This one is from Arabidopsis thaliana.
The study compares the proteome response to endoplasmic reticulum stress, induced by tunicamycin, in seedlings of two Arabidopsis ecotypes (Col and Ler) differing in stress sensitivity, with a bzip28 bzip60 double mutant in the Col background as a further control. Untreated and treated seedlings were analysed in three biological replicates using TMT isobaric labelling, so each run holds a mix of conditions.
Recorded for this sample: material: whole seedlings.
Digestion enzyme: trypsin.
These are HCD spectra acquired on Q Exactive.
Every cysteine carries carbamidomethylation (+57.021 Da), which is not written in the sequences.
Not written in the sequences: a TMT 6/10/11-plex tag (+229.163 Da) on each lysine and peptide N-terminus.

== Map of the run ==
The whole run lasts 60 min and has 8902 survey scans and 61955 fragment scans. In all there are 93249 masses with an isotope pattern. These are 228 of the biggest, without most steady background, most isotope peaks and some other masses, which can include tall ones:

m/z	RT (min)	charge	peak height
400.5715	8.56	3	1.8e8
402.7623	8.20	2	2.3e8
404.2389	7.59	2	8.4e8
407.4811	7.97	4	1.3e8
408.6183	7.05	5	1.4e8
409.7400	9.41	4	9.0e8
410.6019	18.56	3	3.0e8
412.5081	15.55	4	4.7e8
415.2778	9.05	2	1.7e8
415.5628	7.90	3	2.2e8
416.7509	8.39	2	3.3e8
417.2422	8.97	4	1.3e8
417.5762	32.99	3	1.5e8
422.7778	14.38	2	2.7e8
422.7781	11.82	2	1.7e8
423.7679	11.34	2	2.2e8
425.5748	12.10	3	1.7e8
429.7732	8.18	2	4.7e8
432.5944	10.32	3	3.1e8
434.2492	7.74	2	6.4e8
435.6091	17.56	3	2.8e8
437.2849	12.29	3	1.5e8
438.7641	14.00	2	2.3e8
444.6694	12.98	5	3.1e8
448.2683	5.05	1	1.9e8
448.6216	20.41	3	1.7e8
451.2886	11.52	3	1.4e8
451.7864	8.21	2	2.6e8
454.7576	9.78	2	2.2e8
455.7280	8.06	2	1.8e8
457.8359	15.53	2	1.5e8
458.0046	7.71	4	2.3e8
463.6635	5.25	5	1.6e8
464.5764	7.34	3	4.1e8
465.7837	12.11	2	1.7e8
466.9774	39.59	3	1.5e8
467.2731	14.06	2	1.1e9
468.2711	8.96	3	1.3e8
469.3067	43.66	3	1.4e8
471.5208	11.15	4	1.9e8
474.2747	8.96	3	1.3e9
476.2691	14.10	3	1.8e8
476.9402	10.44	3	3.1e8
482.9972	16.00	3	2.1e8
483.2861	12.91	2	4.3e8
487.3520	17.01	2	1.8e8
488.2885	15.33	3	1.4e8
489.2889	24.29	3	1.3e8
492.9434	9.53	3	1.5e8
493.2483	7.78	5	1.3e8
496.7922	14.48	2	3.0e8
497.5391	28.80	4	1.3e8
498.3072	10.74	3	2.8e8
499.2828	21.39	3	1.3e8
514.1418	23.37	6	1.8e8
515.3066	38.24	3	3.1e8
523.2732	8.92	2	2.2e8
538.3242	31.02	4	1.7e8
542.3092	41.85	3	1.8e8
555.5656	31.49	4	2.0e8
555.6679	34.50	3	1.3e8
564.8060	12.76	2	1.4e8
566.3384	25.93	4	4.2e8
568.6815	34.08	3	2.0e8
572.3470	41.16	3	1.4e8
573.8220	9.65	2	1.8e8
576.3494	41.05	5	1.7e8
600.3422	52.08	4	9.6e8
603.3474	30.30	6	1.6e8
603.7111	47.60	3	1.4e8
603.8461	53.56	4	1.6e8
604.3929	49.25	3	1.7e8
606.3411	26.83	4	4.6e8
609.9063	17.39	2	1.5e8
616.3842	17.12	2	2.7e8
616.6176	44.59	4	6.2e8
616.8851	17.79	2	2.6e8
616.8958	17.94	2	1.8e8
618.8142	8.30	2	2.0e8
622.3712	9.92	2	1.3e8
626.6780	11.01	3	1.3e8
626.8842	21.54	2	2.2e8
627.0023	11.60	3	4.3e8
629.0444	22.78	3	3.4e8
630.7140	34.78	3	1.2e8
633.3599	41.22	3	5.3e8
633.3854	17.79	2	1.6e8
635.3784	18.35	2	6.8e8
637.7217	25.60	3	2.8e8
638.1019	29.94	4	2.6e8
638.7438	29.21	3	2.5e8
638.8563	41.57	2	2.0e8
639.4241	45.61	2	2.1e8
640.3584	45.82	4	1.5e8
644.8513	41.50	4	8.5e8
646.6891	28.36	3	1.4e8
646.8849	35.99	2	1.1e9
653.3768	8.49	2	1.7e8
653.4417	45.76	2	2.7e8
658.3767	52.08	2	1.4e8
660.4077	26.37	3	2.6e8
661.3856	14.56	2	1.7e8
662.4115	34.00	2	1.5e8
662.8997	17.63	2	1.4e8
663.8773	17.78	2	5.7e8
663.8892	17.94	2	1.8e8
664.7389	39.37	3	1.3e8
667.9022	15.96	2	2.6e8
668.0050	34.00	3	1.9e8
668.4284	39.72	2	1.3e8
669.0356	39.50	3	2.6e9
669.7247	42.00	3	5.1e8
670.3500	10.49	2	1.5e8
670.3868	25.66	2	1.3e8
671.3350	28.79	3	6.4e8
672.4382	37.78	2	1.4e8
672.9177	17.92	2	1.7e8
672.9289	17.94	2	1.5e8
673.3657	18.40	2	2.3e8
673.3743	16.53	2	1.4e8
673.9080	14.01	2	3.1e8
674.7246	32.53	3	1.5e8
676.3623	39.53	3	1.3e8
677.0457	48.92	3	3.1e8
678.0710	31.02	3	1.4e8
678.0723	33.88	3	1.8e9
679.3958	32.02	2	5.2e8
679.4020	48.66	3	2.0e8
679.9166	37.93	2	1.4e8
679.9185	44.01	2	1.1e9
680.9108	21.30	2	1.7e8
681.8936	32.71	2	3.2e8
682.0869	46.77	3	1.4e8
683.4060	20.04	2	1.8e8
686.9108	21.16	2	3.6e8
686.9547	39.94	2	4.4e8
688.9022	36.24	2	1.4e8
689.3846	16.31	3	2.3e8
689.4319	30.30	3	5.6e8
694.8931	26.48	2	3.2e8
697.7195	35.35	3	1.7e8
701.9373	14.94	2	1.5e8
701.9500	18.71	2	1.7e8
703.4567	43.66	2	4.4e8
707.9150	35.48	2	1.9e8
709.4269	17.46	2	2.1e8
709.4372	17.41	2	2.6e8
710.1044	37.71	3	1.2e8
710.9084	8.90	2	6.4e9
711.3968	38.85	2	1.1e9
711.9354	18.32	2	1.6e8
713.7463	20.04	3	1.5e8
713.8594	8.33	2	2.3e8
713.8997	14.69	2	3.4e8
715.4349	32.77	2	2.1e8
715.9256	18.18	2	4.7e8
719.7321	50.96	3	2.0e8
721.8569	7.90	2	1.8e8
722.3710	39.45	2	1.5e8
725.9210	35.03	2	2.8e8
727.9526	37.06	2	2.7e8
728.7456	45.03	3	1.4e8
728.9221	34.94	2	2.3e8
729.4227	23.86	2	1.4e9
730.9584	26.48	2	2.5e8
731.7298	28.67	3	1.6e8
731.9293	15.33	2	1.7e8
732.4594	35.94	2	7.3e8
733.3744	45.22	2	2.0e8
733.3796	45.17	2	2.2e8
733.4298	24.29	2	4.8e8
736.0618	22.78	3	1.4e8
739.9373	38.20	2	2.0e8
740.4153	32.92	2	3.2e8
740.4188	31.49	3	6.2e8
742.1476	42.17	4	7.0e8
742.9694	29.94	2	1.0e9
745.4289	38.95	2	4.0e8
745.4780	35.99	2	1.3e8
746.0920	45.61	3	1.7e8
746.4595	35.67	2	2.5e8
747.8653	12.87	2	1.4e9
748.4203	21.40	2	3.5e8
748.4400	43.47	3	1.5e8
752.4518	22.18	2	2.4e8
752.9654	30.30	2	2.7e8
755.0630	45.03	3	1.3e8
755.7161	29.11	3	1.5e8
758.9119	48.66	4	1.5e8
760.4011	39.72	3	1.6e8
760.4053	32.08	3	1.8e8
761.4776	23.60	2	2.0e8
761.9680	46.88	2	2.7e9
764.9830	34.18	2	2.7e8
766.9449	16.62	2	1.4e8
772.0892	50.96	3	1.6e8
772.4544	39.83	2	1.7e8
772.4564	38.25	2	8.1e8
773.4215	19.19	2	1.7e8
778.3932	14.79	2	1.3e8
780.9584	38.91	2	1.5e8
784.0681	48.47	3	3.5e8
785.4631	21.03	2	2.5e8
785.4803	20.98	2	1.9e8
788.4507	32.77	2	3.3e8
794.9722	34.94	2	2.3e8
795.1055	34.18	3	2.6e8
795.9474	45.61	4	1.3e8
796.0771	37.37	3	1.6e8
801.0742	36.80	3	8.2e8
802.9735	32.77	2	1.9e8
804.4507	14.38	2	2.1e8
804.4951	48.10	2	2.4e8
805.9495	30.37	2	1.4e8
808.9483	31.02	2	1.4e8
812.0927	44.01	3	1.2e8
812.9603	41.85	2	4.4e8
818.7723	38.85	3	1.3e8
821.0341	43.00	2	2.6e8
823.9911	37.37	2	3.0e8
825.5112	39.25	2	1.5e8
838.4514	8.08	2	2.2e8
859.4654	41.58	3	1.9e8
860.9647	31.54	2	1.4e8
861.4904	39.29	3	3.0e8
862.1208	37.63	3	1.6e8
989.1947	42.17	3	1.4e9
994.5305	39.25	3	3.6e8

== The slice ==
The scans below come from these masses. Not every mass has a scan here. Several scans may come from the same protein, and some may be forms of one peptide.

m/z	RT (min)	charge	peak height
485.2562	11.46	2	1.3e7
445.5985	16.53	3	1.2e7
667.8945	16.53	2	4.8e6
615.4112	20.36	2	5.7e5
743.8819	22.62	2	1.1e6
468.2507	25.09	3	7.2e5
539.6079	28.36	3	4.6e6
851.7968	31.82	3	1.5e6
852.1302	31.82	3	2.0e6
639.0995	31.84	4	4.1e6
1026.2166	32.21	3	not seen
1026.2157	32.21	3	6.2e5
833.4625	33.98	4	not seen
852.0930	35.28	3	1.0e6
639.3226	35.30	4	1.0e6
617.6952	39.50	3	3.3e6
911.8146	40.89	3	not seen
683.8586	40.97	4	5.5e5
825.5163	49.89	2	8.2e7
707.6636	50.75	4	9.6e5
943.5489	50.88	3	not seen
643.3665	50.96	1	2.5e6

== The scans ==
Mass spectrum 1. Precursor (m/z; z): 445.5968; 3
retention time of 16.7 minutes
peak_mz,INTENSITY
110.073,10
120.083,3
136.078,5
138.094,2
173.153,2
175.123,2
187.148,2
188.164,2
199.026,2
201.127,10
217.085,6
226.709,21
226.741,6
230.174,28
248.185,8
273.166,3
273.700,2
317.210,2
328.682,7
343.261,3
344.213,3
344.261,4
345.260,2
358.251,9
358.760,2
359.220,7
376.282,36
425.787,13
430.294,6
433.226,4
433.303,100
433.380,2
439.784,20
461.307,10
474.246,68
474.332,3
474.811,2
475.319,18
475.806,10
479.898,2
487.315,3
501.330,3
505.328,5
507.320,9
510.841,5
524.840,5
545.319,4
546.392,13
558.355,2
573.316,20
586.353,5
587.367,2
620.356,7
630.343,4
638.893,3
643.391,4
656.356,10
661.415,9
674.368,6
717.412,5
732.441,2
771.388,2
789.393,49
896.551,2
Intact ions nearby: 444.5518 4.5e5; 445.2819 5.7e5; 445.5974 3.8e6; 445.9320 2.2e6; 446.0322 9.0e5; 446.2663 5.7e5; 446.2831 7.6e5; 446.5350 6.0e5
Peptide call: EDVTDLGK
Match probability: 99%
Competing matches: nothing close
Source protein: Large ribosomal subunit protein bL9c (AT9943_LOCUS12757, A0A7G2EQ94)
Matched peaks:
y1: 376.282
y2: 433.303
y3: 546.392
y3 2+: 273.700
y4: 661.415
b1: 359.220
b2: 474.246
b3: 573.316
b4: 674.368
b5: 789.393
b4-H2O: 656.356
b5-H2O: 771.388
a3: 545.319
int. VT: 201.127
int. TD: 217.085
whole tag: 230.174

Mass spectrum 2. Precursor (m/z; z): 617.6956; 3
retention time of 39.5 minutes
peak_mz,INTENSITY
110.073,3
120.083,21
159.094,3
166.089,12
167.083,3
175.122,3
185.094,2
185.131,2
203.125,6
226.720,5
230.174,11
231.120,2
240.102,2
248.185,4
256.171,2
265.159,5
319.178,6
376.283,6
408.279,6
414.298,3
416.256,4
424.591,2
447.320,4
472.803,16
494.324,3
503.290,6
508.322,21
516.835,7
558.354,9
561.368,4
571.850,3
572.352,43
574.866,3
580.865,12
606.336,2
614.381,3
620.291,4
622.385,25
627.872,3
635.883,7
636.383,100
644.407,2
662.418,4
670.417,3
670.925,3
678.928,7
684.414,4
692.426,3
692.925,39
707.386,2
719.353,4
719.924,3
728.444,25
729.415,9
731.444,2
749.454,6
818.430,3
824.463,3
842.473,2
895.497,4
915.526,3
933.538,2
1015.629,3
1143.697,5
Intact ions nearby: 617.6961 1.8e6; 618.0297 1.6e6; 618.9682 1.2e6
Peptide call: VKEEAQQLAMVF
Match probability: 99%
Competing matches: nothing close
Source protein: Large ribosomal subunit protein bL9c (AT9943_LOCUS12757, A0A7G2EQ94)
Matched peaks:
y1: 166.089
y2: 265.159
b3 2+: 408.279
b4 2+: 472.803
b5: 1015.629
b5 2+: 508.322
b6: 1143.697
b6 2+: 572.352
b7 2+: 636.383
b8 2+: 692.925
b9 2+: 728.444
b7-NH3 2+: 627.872
b8-NH3 2+: 684.414
b9-NH3 2+: 719.924
int. LA: 185.131
int. MV-CO: 203.125
int. MV: 231.120
imm(F): 120.083
whole tag: 230.174

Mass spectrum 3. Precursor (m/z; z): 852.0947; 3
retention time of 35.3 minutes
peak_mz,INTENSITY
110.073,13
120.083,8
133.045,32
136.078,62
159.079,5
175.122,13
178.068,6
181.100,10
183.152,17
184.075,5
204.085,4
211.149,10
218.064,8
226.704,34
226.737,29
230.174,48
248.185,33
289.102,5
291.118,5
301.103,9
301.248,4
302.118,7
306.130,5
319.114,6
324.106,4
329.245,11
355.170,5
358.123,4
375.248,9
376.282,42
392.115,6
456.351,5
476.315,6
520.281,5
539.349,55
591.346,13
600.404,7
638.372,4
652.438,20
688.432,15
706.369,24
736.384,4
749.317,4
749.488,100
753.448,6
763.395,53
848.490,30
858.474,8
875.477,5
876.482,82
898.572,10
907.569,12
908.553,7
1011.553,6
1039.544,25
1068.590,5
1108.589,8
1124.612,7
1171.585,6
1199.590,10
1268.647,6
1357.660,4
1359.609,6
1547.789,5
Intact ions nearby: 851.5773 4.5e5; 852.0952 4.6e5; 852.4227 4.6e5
Peptide call: VFDDGIYCCAGCGTPLYK
Match probability: 99%
Competing matches: nothing close
Source protein: Peptide methionine sulfoxide reductase B2, chloroplastic (MSRB2, Q9C5C8)
Matched peaks:
y1: 376.282
y2: 539.349
y3: 652.438
y4: 749.488
y4 2+: 375.248
y6: 907.569
y8: 1124.612
b1: 329.245
b2: 476.315
b3: 591.346
b4: 706.369
b5: 763.395
b6: 876.482
b7: 1039.544
b8: 1199.590
b9: 1359.609
b6-H2O: 858.474
a1: 301.248
a6: 848.490
a7: 1011.553
a8: 1171.585
int. GT: 159.079
int. PL-CO: 183.152
int. PL: 211.149
int. GC: 218.064
int. CAG: 289.102
int. CGT-H2O: 301.103
int. CGT: 319.114
int. YC: 324.106
int. CCA: 392.115
imm(F): 120.083
imm(C(cam)): 133.045
imm(Y): 136.078
whole tag: 230.174

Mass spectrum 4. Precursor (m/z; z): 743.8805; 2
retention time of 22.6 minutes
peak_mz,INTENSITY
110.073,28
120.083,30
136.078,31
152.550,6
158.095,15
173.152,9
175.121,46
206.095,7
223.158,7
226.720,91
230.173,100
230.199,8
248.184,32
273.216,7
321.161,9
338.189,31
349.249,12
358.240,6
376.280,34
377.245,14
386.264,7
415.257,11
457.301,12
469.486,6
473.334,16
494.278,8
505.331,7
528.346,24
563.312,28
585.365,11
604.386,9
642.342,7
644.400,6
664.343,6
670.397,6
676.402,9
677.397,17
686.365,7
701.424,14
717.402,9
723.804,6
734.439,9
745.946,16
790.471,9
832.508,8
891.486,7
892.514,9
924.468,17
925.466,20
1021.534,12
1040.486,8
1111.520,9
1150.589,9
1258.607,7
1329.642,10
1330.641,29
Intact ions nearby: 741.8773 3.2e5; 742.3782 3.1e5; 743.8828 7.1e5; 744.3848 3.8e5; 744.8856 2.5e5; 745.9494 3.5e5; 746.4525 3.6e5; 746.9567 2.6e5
Peptide call: FADLTNEEYR
Match probability: 95%
Competing matches: nothing close
Source protein: Probable cysteine protease RD21B (RD21B, Q9FMH8)
Matched peaks:
y1: 175.121
y2: 338.189
y7: 924.468
b1: 377.245
b3: 563.312
b4: 676.402
b6: 891.486
y1-NH3: 158.095
y2-NH3: 321.161
a1: 349.249
imm(F): 120.083
imm(Y): 136.078
whole tag: 230.173

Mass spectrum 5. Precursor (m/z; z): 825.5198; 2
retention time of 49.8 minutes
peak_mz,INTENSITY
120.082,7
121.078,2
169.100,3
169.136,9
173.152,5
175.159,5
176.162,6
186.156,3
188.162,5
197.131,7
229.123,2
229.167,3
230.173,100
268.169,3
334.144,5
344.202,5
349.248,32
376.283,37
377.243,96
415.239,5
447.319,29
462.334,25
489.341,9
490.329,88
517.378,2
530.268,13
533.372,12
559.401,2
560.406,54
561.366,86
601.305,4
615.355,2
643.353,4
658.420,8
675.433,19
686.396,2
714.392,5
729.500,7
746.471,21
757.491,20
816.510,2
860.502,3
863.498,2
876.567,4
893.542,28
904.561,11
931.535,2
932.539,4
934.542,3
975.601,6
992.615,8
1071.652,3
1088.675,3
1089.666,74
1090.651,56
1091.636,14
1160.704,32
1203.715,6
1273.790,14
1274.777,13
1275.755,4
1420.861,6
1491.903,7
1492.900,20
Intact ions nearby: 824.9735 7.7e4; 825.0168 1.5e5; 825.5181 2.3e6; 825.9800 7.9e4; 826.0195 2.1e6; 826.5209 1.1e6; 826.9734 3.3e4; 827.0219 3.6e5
Peptide call: FIAPVFADLAK
Match probability: 99%
Competing matches: nothing close
Source protein: Thioredoxin H3 (TRX3, Q42403)
Matched peaks:
y1: 376.283
y2: 447.319
y3: 560.406
y4: 675.433
y5: 746.471
y6: 893.542
y7: 992.615
y8: 1089.666
y9: 1160.704
y10: 1273.790
b1: 377.243
b2: 490.329
b3: 561.366
b4: 658.420
b5: 757.491
b6: 904.561
b7: 975.601
b9: 1203.715
y8-H2O: 1071.652
a1: 349.248
a2: 462.334
a3: 533.372
a5: 729.500
a6: 876.567
parent-H2O 2+: 816.510
int. AP: 169.100
int. PV-CO: 169.136
int. PV: 197.131
int. DL: 229.123
int. APV: 268.169
int. FAD: 334.144
int. PVF: 344.202
int. APVF: 415.239
int. PVFAD: 530.268
int. PVFADL: 643.353
imm(F): 120.082
whole tag: 230.173
y10 iso1: 1274.777

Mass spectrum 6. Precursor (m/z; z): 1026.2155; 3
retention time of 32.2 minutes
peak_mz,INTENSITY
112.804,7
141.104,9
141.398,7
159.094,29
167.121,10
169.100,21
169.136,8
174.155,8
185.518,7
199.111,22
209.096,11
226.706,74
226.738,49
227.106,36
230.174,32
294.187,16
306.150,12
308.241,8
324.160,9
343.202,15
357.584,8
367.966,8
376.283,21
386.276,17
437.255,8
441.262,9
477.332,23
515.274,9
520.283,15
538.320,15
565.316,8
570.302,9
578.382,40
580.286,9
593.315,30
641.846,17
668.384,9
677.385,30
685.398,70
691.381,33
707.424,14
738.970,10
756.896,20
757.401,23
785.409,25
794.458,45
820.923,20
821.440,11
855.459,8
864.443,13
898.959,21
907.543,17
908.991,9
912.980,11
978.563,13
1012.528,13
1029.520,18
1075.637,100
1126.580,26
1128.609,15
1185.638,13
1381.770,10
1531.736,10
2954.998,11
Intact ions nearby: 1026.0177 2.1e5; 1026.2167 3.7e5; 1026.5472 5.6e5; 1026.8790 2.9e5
Peptide call: RPSN(+0.98)GASEVGPVMGASSWPALSETTK picked at isotope +1
Match probability: 90%
Competing matches: nothing close
Source protein: La-related protein 1C (LARP1C, Q94K80)
Matched peaks:
y1: 376.283
y2: 477.332
y3: 578.382
y4: 707.424
y5: 794.458
y6: 907.543
y7: 978.563
y8: 1075.637
y8 2+: 538.320
b1: 386.276
b4: 685.398
b4 2+: 343.202
b8: 1029.520
b8 2+: 515.274
b9: 1128.609
b10: 1185.638
b10 2+: 593.315
b11 2+: 641.846
b12: 1381.770
b12 2+: 691.381
b13 2+: 756.896
b14 2+: 785.409
b15 2+: 820.923
b16 2+: 864.443
b4-NH3: 668.384
b8-NH3: 1012.528
b16-H2O 2+: 855.459
b17-H2O 2+: 898.959
int. PA-CO: 141.104
int. PA: 169.100
imm(W): 159.094
whole tag: 230.174
b13 2+ iso1: 757.401

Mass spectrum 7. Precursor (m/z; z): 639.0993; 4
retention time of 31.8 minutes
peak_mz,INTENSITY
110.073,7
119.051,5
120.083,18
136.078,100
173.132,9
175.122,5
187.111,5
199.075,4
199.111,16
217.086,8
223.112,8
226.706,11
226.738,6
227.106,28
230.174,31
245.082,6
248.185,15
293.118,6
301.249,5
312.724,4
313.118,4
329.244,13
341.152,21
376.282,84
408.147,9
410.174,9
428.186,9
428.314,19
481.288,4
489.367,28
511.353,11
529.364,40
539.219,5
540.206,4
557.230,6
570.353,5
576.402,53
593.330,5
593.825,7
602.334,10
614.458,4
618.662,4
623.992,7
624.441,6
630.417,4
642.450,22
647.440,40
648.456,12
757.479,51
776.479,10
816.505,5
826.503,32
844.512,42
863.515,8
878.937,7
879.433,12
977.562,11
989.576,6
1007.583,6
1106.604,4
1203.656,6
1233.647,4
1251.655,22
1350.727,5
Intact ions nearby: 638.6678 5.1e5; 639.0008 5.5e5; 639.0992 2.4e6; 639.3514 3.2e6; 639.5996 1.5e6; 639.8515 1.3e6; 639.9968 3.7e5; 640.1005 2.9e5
Peptide call: VVTIDSYEDVPENSEASLK
Match probability: 99%
Competing matches: nothing close
Source protein: Probable cysteine protease RD21B (RD21B, Q9FMH8)
Matched peaks:
y1: 376.282
y2: 489.367
y3: 576.402
y4: 647.440
y5: 776.479
y6: 863.515
y7: 977.562
y8: 1106.604
y9: 1203.656
y9 2+: 602.334
b1: 329.244
b2: 428.314
b3: 529.364
b4: 642.450
b5: 757.479
b6: 844.512
b7: 1007.583
b9: 1251.655
b10: 1350.727
y4-NH3: 630.417
y9-H2O 2+: 593.330
y9-NH3 2+: 593.825
b3-H2O: 511.353
b4-H2O: 624.441
b6-H2O: 826.503
b7-H2O: 989.576
b9-H2O: 1233.647
a1: 301.249
a4: 614.458
a6: 816.505
int. SE-H2O: 199.075
int. PE-CO: 199.111
int. SE: 217.086
int. PE: 227.106
int. ED: 245.082
int. YE: 293.118
int. PEN: 341.152
int. YED: 408.147
int. PENS: 428.186
int. PENSE: 557.230
imm(Y): 136.078
whole tag: 230.174

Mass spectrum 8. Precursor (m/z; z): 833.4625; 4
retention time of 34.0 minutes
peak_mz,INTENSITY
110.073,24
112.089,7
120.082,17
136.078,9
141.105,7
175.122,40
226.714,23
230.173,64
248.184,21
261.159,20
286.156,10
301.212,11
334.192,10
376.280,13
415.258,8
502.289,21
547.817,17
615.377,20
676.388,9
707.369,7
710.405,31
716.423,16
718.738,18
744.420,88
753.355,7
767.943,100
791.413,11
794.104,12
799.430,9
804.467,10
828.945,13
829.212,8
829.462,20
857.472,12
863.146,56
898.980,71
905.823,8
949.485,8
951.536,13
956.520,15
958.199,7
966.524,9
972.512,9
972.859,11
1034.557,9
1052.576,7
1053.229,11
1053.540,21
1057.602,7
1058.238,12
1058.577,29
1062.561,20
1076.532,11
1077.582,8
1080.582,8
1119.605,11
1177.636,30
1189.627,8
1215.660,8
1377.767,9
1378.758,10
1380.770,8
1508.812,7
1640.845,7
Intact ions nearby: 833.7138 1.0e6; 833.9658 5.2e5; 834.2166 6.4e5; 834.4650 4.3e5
Peptide call: ANSIEPPRLPDDFDKPEFSTVTIQR
Match probability: 99%
Competing matches: nothing close
Source protein: Large ribosomal subunit protein bL9c (AT9943_LOCUS12757, A0A7G2EQ94)
Matched peaks:
y1: 175.122
y7: 804.467
y8: 951.536
y9: 1080.582
y10: 1177.636
y11 2+: 767.943
y14 2+: 956.520
y16 2+: 1062.561
y20 3+: 863.146
y23 3+: 972.859
b1: 301.212
b2: 415.258
b3: 502.289
b4: 615.377
b5: 744.420
b8 2+: 547.817
b11 2+: 710.405
b14 2+: 898.980
b15 2+: 1077.582
b15 3+: 718.738
b17 3+: 794.104
b20 3+: 905.823
b22 3+: 972.512
y2-NH3: 286.156
y16-H2O 2+: 1053.540
a5: 716.423
parent-H2O 4+: 828.945
parent-NH3 4+: 829.212
int. PPRLPD: 676.388
imm(R-NH3): 112.089
imm(F): 120.082
whole tag: 230.173
parent-NH3 4+ iso1: 829.462

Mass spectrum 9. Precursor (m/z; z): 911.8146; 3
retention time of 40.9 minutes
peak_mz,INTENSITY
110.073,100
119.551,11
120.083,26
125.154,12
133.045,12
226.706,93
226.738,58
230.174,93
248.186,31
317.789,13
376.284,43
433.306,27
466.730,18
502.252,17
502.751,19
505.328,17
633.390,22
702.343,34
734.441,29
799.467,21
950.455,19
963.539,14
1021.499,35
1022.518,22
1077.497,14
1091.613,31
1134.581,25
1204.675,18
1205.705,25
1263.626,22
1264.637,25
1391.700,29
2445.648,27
Peptide call: QNDDFTALEQHIEDLTQEK picked at isotope +1
Match probability: 99%
Competing matches: nothing close
Source protein: Protein BLISTER (BLI, Q9LIQ9)
Matched peaks:
y1: 376.284
y2: 505.328
y3: 633.390
y4: 734.441
y7: 1091.613
y8: 1204.675
b4: 702.343
b6: 950.455
b7: 1021.499
b8: 1134.581
b9: 1263.626
b10: 1391.700
imm(H): 110.073
imm(F): 120.083
whole tag: 230.174
b7 iso1: 1022.518
b9 iso1: 1264.637

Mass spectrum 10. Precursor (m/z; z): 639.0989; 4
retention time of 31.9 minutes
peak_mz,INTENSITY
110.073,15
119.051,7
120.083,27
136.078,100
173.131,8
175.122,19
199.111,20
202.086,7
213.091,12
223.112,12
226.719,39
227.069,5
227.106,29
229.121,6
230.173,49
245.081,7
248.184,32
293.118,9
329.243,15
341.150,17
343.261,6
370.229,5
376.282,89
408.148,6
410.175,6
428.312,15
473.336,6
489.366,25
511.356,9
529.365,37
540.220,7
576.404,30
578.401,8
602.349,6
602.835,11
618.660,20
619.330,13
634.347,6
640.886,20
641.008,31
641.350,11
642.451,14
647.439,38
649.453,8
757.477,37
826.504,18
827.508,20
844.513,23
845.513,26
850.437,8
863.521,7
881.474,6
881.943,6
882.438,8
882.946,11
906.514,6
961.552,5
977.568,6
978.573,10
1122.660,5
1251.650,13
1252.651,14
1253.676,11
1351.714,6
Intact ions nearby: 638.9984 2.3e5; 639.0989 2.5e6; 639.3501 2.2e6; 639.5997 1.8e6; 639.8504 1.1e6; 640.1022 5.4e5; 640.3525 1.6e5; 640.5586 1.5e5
The same precursor as scan 7 and at about the same time. Shared peaks include that scan's b6, b9, y1, y2, y3, y4, y6 and y7.
Peptide call: VVTIDSYEDVPENSEASLK
Match probability: 99%
Competing matches: nothing close
Source protein: Probable cysteine protease RD21B (RD21B, Q9FMH8)
Matched peaks:
y1: 376.282
y2: 489.366
y3: 576.404
y4: 647.439
y6: 863.521
y7: 977.568
b1: 329.243
b2: 428.312
b3: 529.365
b4: 642.451
b5: 757.477
b6: 844.513
b9: 1251.650
y6-H2O: 845.513
b3-H2O: 511.356
b6-H2O: 826.504
int. PE-CO: 199.111
int. NS: 202.086
int. ED-H2O: 227.069
int. PE: 227.106
int. ID: 229.121
int. ED: 245.081
int. YE: 293.118
int. PEN: 341.150
int. YED: 408.148
imm(Y): 136.078
whole tag: 230.173
b9 iso1: 1252.651

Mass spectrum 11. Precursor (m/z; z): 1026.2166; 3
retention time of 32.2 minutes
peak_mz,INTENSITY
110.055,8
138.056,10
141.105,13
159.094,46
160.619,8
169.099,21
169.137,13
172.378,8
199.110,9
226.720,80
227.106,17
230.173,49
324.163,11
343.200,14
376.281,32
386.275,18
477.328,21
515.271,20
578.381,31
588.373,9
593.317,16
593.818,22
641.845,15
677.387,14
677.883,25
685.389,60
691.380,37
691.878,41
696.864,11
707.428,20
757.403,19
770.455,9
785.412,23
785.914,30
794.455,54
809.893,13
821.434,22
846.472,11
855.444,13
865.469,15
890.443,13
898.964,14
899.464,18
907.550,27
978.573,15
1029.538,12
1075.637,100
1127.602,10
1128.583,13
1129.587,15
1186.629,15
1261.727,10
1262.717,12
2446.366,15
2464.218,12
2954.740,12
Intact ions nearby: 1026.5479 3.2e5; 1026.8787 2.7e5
Peptide call: RPSN(+0.98)GASEVGPVMGASSWPALSETTK picked at isotope +1
Match probability: 90%
Competing matches: nothing close
Source protein: La-related protein 1C (LARP1C, Q94K80)
Matched peaks:
y1: 376.281
y2: 477.328
y3: 578.381
y4: 707.428
y5: 794.455
y6: 907.550
y7: 978.573
y8: 1075.637
y9: 1261.727
b1: 386.275
b4: 685.389
b4 2+: 343.200
b8: 1029.538
b8 2+: 515.271
b9: 1128.583
b10 2+: 593.317
b11 2+: 641.845
b12 2+: 691.380
b14 2+: 785.412
b16-H2O 2+: 855.444
b17-H2O 2+: 898.964
b17-NH3 2+: 899.464
int. PA-CO: 141.105
int. PA: 169.099
imm(W): 159.094
whole tag: 230.173
b10 2+ iso1: 593.818
b12 2+ iso1: 691.878
b14 2+ iso1: 785.914
b9 iso1: 1129.587
y9 iso1: 1262.717

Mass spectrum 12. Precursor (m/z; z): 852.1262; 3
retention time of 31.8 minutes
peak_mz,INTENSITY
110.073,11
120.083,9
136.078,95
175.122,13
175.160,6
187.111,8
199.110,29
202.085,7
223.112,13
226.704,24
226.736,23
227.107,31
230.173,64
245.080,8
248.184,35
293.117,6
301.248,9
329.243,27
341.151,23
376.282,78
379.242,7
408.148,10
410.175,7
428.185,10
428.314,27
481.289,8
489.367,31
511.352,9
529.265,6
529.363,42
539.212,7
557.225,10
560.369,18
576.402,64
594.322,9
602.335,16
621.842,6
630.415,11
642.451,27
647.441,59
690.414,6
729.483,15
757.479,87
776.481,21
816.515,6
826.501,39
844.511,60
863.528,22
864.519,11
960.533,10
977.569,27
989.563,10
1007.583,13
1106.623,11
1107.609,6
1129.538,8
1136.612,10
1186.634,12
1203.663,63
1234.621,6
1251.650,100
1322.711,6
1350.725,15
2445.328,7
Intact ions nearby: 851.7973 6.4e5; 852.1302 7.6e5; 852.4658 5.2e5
Peptide call: VVTIDSYEDVPENSEASLK picked at isotope +1
Match probability: 99%
Competing matches: nothing close
Source protein: Probable cysteine protease RD21B (RD21B, Q9FMH8)
Matched peaks:
y1: 376.282
y2: 489.367
y3: 576.402
y4: 647.441
y5: 776.481
y6: 863.528
y7: 977.569
y8: 1106.623
y9: 1203.663
y9 2+: 602.335
b1: 329.243
b2: 428.314
b3: 529.363
b4: 642.451
b5: 757.479
b6: 844.511
b7: 1007.583
b8: 1136.612
b9: 1251.650
b10: 1350.725
y4-NH3: 630.415
y7-NH3: 960.533
y9-NH3: 1186.634
b3-H2O: 511.352
b6-H2O: 826.501
b7-H2O: 989.563
a1: 301.248
a5: 729.483
a6: 816.515
a10: 1322.711
int. PE-CO: 199.110
int. NS: 202.085
int. PE: 227.107
int. ED: 245.080
int. YE: 293.117
int. PEN: 341.151
int. YED: 408.148
int. PENS: 428.185
int. PENSE: 557.225
imm(Y): 136.078
whole tag: 230.173
y6 iso1: 864.519
y8 iso1: 1107.609

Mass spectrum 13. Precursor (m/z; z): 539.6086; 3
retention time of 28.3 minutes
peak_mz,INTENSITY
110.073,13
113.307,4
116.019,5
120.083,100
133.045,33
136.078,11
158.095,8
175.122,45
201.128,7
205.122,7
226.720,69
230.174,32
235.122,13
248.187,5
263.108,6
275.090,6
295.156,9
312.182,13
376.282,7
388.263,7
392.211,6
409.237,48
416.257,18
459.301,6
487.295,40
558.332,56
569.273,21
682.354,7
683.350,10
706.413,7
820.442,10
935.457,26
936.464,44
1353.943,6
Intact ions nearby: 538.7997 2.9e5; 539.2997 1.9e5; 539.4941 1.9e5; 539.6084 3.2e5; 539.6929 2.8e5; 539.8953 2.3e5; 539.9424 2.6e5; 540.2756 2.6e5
Peptide call: WAAFDDLCPHR
Match probability: 99%
Competing matches: nothing close
Source protein: Large ribosomal subunit protein bL9c (AT9943_LOCUS12757, A0A7G2EQ94)
Matched peaks:
y1: 175.122
y2: 312.182
y3: 409.237
y3 2+: 205.122
y4: 569.273
y5: 682.354
b1: 416.257
b2: 487.295
b3: 558.332
b5: 820.442
b6: 935.457
y1-NH3: 158.095
y2-NH3: 295.156
y3-NH3: 392.211
a1: 388.263
a2: 459.301
int. PH: 235.122
int. FD: 263.108
imm(H): 110.073
imm(F): 120.083
imm(C(cam)): 133.045
whole tag: 230.174

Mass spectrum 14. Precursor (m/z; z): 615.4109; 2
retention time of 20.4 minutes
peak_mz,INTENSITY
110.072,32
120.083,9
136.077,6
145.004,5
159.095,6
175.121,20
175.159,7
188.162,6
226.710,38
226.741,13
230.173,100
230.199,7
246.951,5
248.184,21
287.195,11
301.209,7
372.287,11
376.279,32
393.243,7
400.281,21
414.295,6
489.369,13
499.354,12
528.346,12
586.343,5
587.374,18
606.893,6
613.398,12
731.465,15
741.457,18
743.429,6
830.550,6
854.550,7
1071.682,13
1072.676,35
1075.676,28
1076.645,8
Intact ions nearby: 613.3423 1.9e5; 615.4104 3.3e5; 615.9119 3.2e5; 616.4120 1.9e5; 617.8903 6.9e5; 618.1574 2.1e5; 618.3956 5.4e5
Peptide call: GLVNQLK
Match probability: 90%
Competing matches: nothing close
Source protein: Protein BLISTER (BLI, Q9LIQ9)
Matched peaks:
y1: 376.279
y2: 489.369
y4: 731.465
y5: 830.550
b1: 287.195
b2: 400.281
b3: 499.354
b4: 613.398
b5: 741.457
b6: 854.550
a2: 372.287
parent-NH3 2+: 606.893
whole tag: 230.173

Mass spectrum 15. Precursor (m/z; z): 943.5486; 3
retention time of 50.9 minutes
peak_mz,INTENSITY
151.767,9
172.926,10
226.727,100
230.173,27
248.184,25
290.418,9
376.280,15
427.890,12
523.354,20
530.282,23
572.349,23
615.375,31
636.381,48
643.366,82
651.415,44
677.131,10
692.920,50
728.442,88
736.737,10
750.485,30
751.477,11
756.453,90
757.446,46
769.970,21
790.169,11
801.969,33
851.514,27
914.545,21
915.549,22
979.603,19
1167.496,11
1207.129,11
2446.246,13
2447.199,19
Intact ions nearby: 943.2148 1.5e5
Peptide call: VKEEAQQLAM(+15.99)VFQTVGAFK picked at isotope +1
Match probability: 95%
Competing matches: nothing close
Source protein: Large ribosomal subunit protein bL9c (AT9943_LOCUS12757, A0A7G2EQ94)
Matched peaks:
y1: 376.280
y2: 523.354
y4: 651.415
y5: 750.485
y6: 851.514
y7: 979.603
b6 2+: 572.349
b7 2+: 636.381
b8 2+: 692.920
b9 2+: 728.442
b10 2+: 801.969
whole tag: 230.173
y5 iso1: 751.477

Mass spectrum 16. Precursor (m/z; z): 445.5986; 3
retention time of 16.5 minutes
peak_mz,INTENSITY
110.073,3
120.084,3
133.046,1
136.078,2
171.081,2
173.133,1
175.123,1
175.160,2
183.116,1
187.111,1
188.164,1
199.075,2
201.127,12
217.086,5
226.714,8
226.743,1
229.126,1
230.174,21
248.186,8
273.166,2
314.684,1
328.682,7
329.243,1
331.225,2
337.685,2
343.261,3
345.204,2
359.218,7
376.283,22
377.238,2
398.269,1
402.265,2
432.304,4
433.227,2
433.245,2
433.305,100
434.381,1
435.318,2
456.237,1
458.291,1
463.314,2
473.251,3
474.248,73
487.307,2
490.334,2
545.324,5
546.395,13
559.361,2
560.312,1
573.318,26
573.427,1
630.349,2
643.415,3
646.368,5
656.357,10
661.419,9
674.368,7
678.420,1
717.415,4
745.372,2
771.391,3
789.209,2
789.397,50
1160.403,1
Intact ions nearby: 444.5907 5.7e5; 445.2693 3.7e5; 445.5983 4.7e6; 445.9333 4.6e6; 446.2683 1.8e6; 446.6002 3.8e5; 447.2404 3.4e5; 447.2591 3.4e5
Same precursor as scan 1 and at about the same time. Recurring here: that scan's b2, b3, b4, b5, y1, y2, y3 and y4.
Peptide call: EDVTDLGK
Match probability: 99%
Competing matches: nothing close
Source protein: Large ribosomal subunit protein bL9c (AT9943_LOCUS12757, A0A7G2EQ94)
Matched peaks:
y1: 376.283
y2: 433.305
y3: 546.395
y4: 661.419
b1: 359.218
b2: 474.248
b3: 573.318
b4: 674.368
b5: 789.397
y4-H2O: 643.415
b2-H2O: 456.237
b4-H2O: 656.357
b5-H2O: 771.391
a1: 331.225
a3: 545.324
a4: 646.368
int. VT-CO: 173.133
int. VT-H2O: 183.116
int. TD-H2O: 199.075
int. VT: 201.127
int. TD: 217.086
int. DL: 229.126
whole tag: 230.174

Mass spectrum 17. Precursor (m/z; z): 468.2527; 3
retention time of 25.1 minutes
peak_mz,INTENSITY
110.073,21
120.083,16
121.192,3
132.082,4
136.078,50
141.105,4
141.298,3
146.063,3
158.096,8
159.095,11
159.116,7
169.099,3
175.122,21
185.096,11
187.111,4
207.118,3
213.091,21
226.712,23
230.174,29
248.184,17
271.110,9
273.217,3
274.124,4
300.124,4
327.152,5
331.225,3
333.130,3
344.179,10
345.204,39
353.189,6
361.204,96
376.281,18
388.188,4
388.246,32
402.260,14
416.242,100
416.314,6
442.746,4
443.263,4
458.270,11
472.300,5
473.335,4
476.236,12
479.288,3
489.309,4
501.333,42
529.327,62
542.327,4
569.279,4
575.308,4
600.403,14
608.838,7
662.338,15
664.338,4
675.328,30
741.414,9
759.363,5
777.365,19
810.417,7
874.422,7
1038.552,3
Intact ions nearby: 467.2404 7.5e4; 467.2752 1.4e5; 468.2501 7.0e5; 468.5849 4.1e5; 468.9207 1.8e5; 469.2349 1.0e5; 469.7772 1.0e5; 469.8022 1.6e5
Peptide call: DALPDSVDWR
Match probability: 99%
Competing matches: nothing close
Source protein: Probable cysteine protease RD21B (RD21B, Q9FMH8)
Matched peaks:
y1: 175.122
y2: 361.204
y3: 476.236
y4: 575.308
y5: 662.338
y6: 777.365
y7: 874.422
b1: 345.204
b2: 416.242
b3: 529.327
b5: 741.414
y1-NH3: 158.096
y2-NH3: 344.179
y6-H2O: 759.363
a2: 388.246
a3: 501.333
int. SV-CO: 159.116
int. SV-H2O: 169.099
int. PD-CO: 185.096
int. SV: 187.111
int. PD: 213.091
int. PDS: 300.124
imm(W): 159.095
whole tag: 230.174

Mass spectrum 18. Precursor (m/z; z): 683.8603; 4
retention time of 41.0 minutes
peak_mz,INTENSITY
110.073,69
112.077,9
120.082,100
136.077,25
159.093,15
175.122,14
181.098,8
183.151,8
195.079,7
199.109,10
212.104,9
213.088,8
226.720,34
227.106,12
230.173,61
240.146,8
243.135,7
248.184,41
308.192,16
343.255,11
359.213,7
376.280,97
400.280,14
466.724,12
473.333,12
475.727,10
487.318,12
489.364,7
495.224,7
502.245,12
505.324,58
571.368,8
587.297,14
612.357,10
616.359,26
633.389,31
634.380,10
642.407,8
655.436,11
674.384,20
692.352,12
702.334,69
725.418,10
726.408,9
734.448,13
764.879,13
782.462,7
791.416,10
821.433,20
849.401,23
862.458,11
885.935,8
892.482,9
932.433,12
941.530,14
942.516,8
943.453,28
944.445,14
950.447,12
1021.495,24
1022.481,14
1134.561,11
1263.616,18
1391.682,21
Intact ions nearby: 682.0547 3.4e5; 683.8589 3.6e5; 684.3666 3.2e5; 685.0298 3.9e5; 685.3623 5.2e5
Peptide call: QNDDFTALEQHIEDLTQEK
Match probability: 99%
Competing matches: nothing close
Source protein: Protein BLISTER (BLI, Q9LIQ9)
Matched peaks:
y1: 376.280
y2: 505.324
y3: 633.389
y4: 734.448
y14 2+: 942.516
b3: 587.297
b4: 702.334
b5: 849.401
b6: 950.447
b7: 1021.495
b8: 1134.561
b9: 1263.616
b10: 1391.682
b11 2+: 764.879
b12 2+: 821.433
b13 2+: 885.935
b14 2+: 943.453
y2-H2O: 487.318
y3-NH3: 616.359
y3-H2O 2+: 308.192
y4-NH3 2+: 359.213
y10-H2O 2+: 726.408
y11-NH3 2+: 791.416
b6-H2O: 932.433
int. LE: 243.135
int. HIED: 495.224
imm(H): 110.073
imm(F): 120.082
whole tag: 230.173

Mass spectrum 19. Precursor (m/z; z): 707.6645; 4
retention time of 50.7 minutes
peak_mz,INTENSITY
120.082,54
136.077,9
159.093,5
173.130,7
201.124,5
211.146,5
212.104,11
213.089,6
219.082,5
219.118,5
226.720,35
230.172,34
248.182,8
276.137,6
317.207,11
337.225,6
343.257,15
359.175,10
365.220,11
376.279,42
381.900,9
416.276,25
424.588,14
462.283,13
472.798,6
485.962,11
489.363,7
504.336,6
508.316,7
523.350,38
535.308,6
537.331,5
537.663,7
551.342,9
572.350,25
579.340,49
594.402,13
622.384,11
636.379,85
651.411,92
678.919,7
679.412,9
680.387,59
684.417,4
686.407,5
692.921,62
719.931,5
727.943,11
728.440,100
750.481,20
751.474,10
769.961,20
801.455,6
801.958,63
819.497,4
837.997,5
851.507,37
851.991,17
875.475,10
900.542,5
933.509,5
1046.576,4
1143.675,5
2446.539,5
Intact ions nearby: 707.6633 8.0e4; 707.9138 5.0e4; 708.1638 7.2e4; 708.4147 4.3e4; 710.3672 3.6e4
Compared with scan 2, the neutral mass is about 976.56 Da heavier. Shared peaks include that scan's b4 2+, b5 2+, b6, b6 2+, b7 2+, b8 2+ and b9 2+.
Peptide call: VKEEAQQLAM(+15.99)VFQTVGAFK
Match probability: 99%
Competing matches: nothing close
Source protein: Large ribosomal subunit protein bL9c (AT9943_LOCUS12757, A0A7G2EQ94)
Matched peaks:
y1: 376.279
y2: 523.350
y4: 651.411
y5: 750.481
b4 2+: 472.798
b5 2+: 508.316
b6: 1143.675
b6 2+: 572.350
b7 2+: 636.379
b8 2+: 692.921
b9 2+: 728.440
b10 2+: 801.958
y15-H2O 2+: 933.509
b8-NH3 2+: 684.417
b9-NH3 2+: 719.931
int. TV-CO: 173.130
int. TV: 201.124
int. AM(+15.99): 219.082
int. AF: 219.118
int. FQ: 276.137
imm(F): 120.082
whole tag: 230.172
y5 iso1: 751.474

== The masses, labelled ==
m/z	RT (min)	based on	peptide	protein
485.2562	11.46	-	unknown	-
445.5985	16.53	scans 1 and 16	EDVTDLGK	Large ribosomal subunit protein bL9c (A0A7G2EQ94)
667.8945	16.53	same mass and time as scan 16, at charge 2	EDVTDLGK	Large ribosomal subunit protein bL9c (A0A7G2EQ94)
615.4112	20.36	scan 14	GLVNQLK	BLI
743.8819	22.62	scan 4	FADLTNEEYR	RD21B
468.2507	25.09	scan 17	DALPDSVDWR	RD21B
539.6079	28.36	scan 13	WAAFDDLCPHR	Large ribosomal subunit protein bL9c (A0A7G2EQ94)
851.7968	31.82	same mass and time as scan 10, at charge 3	VVTIDSYEDVPENSEASLK	RD21B
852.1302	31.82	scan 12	VVTIDSYEDVPENSEASLK picked at isotope +1	RD21B
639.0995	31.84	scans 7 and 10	VVTIDSYEDVPENSEASLK	RD21B
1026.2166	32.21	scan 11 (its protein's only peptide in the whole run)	RPSN(+0.98)GASEVGPVMGASSWPALSETTK picked at isotope +1	LARP1C (rests on one peptide)
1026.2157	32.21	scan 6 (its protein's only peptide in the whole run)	RPSN(+0.98)GASEVGPVMGASSWPALSETTK picked at isotope +1	LARP1C (rests on one peptide)
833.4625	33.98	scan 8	ANSIEPPRLPDDFDKPEFSTVTIQR	Large ribosomal subunit protein bL9c (A0A7G2EQ94)
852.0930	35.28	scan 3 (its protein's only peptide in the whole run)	VFDDGIYCCAGCGTPLYK	MSRB2 (rests on one peptide)
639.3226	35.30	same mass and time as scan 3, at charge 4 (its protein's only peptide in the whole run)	VFDDGIYCCAGCGTPLYK	MSRB2 (rests on one peptide)
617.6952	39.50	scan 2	VKEEAQQLAMVF	Large ribosomal subunit protein bL9c (A0A7G2EQ94)
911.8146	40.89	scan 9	QNDDFTALEQHIEDLTQEK picked at isotope +1	BLI
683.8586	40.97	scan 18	QNDDFTALEQHIEDLTQEK	BLI
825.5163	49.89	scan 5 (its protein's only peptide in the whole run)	FIAPVFADLAK	TRX3 (rests on one peptide)
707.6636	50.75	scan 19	VKEEAQQLAM(+15.99)VFQTVGAFK	Large ribosomal subunit protein bL9c (A0A7G2EQ94)
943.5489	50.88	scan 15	VKEEAQQLAM(+15.99)VFQTVGAFK picked at isotope +1	Large ribosomal subunit protein bL9c (A0A7G2EQ94)
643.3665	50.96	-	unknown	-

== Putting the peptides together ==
- Scans 1, 2, 8, 13, 15, 16 and 19: 5 peptides of Large ribosomal subunit protein bL9c (AT9943_LOCUS12757, A0A7G2EQ94). These scans cover residues 430-440, 517-541, 880-887 and 934-952 of its 1021 residues.
- Scans 4, 7, 10, 12 and 17: 3 peptides of Probable cysteine protease RD21B (RD21B, Q9FMH8). These scans cover residues 102-111, 136-145 and 243-261 of its 463 residues.
- Scans 9, 14 and 18: 2 peptides of Protein BLISTER (BLI, Q9LIQ9). These scans cover residues 355-373 and 406-412 of its 714 residues.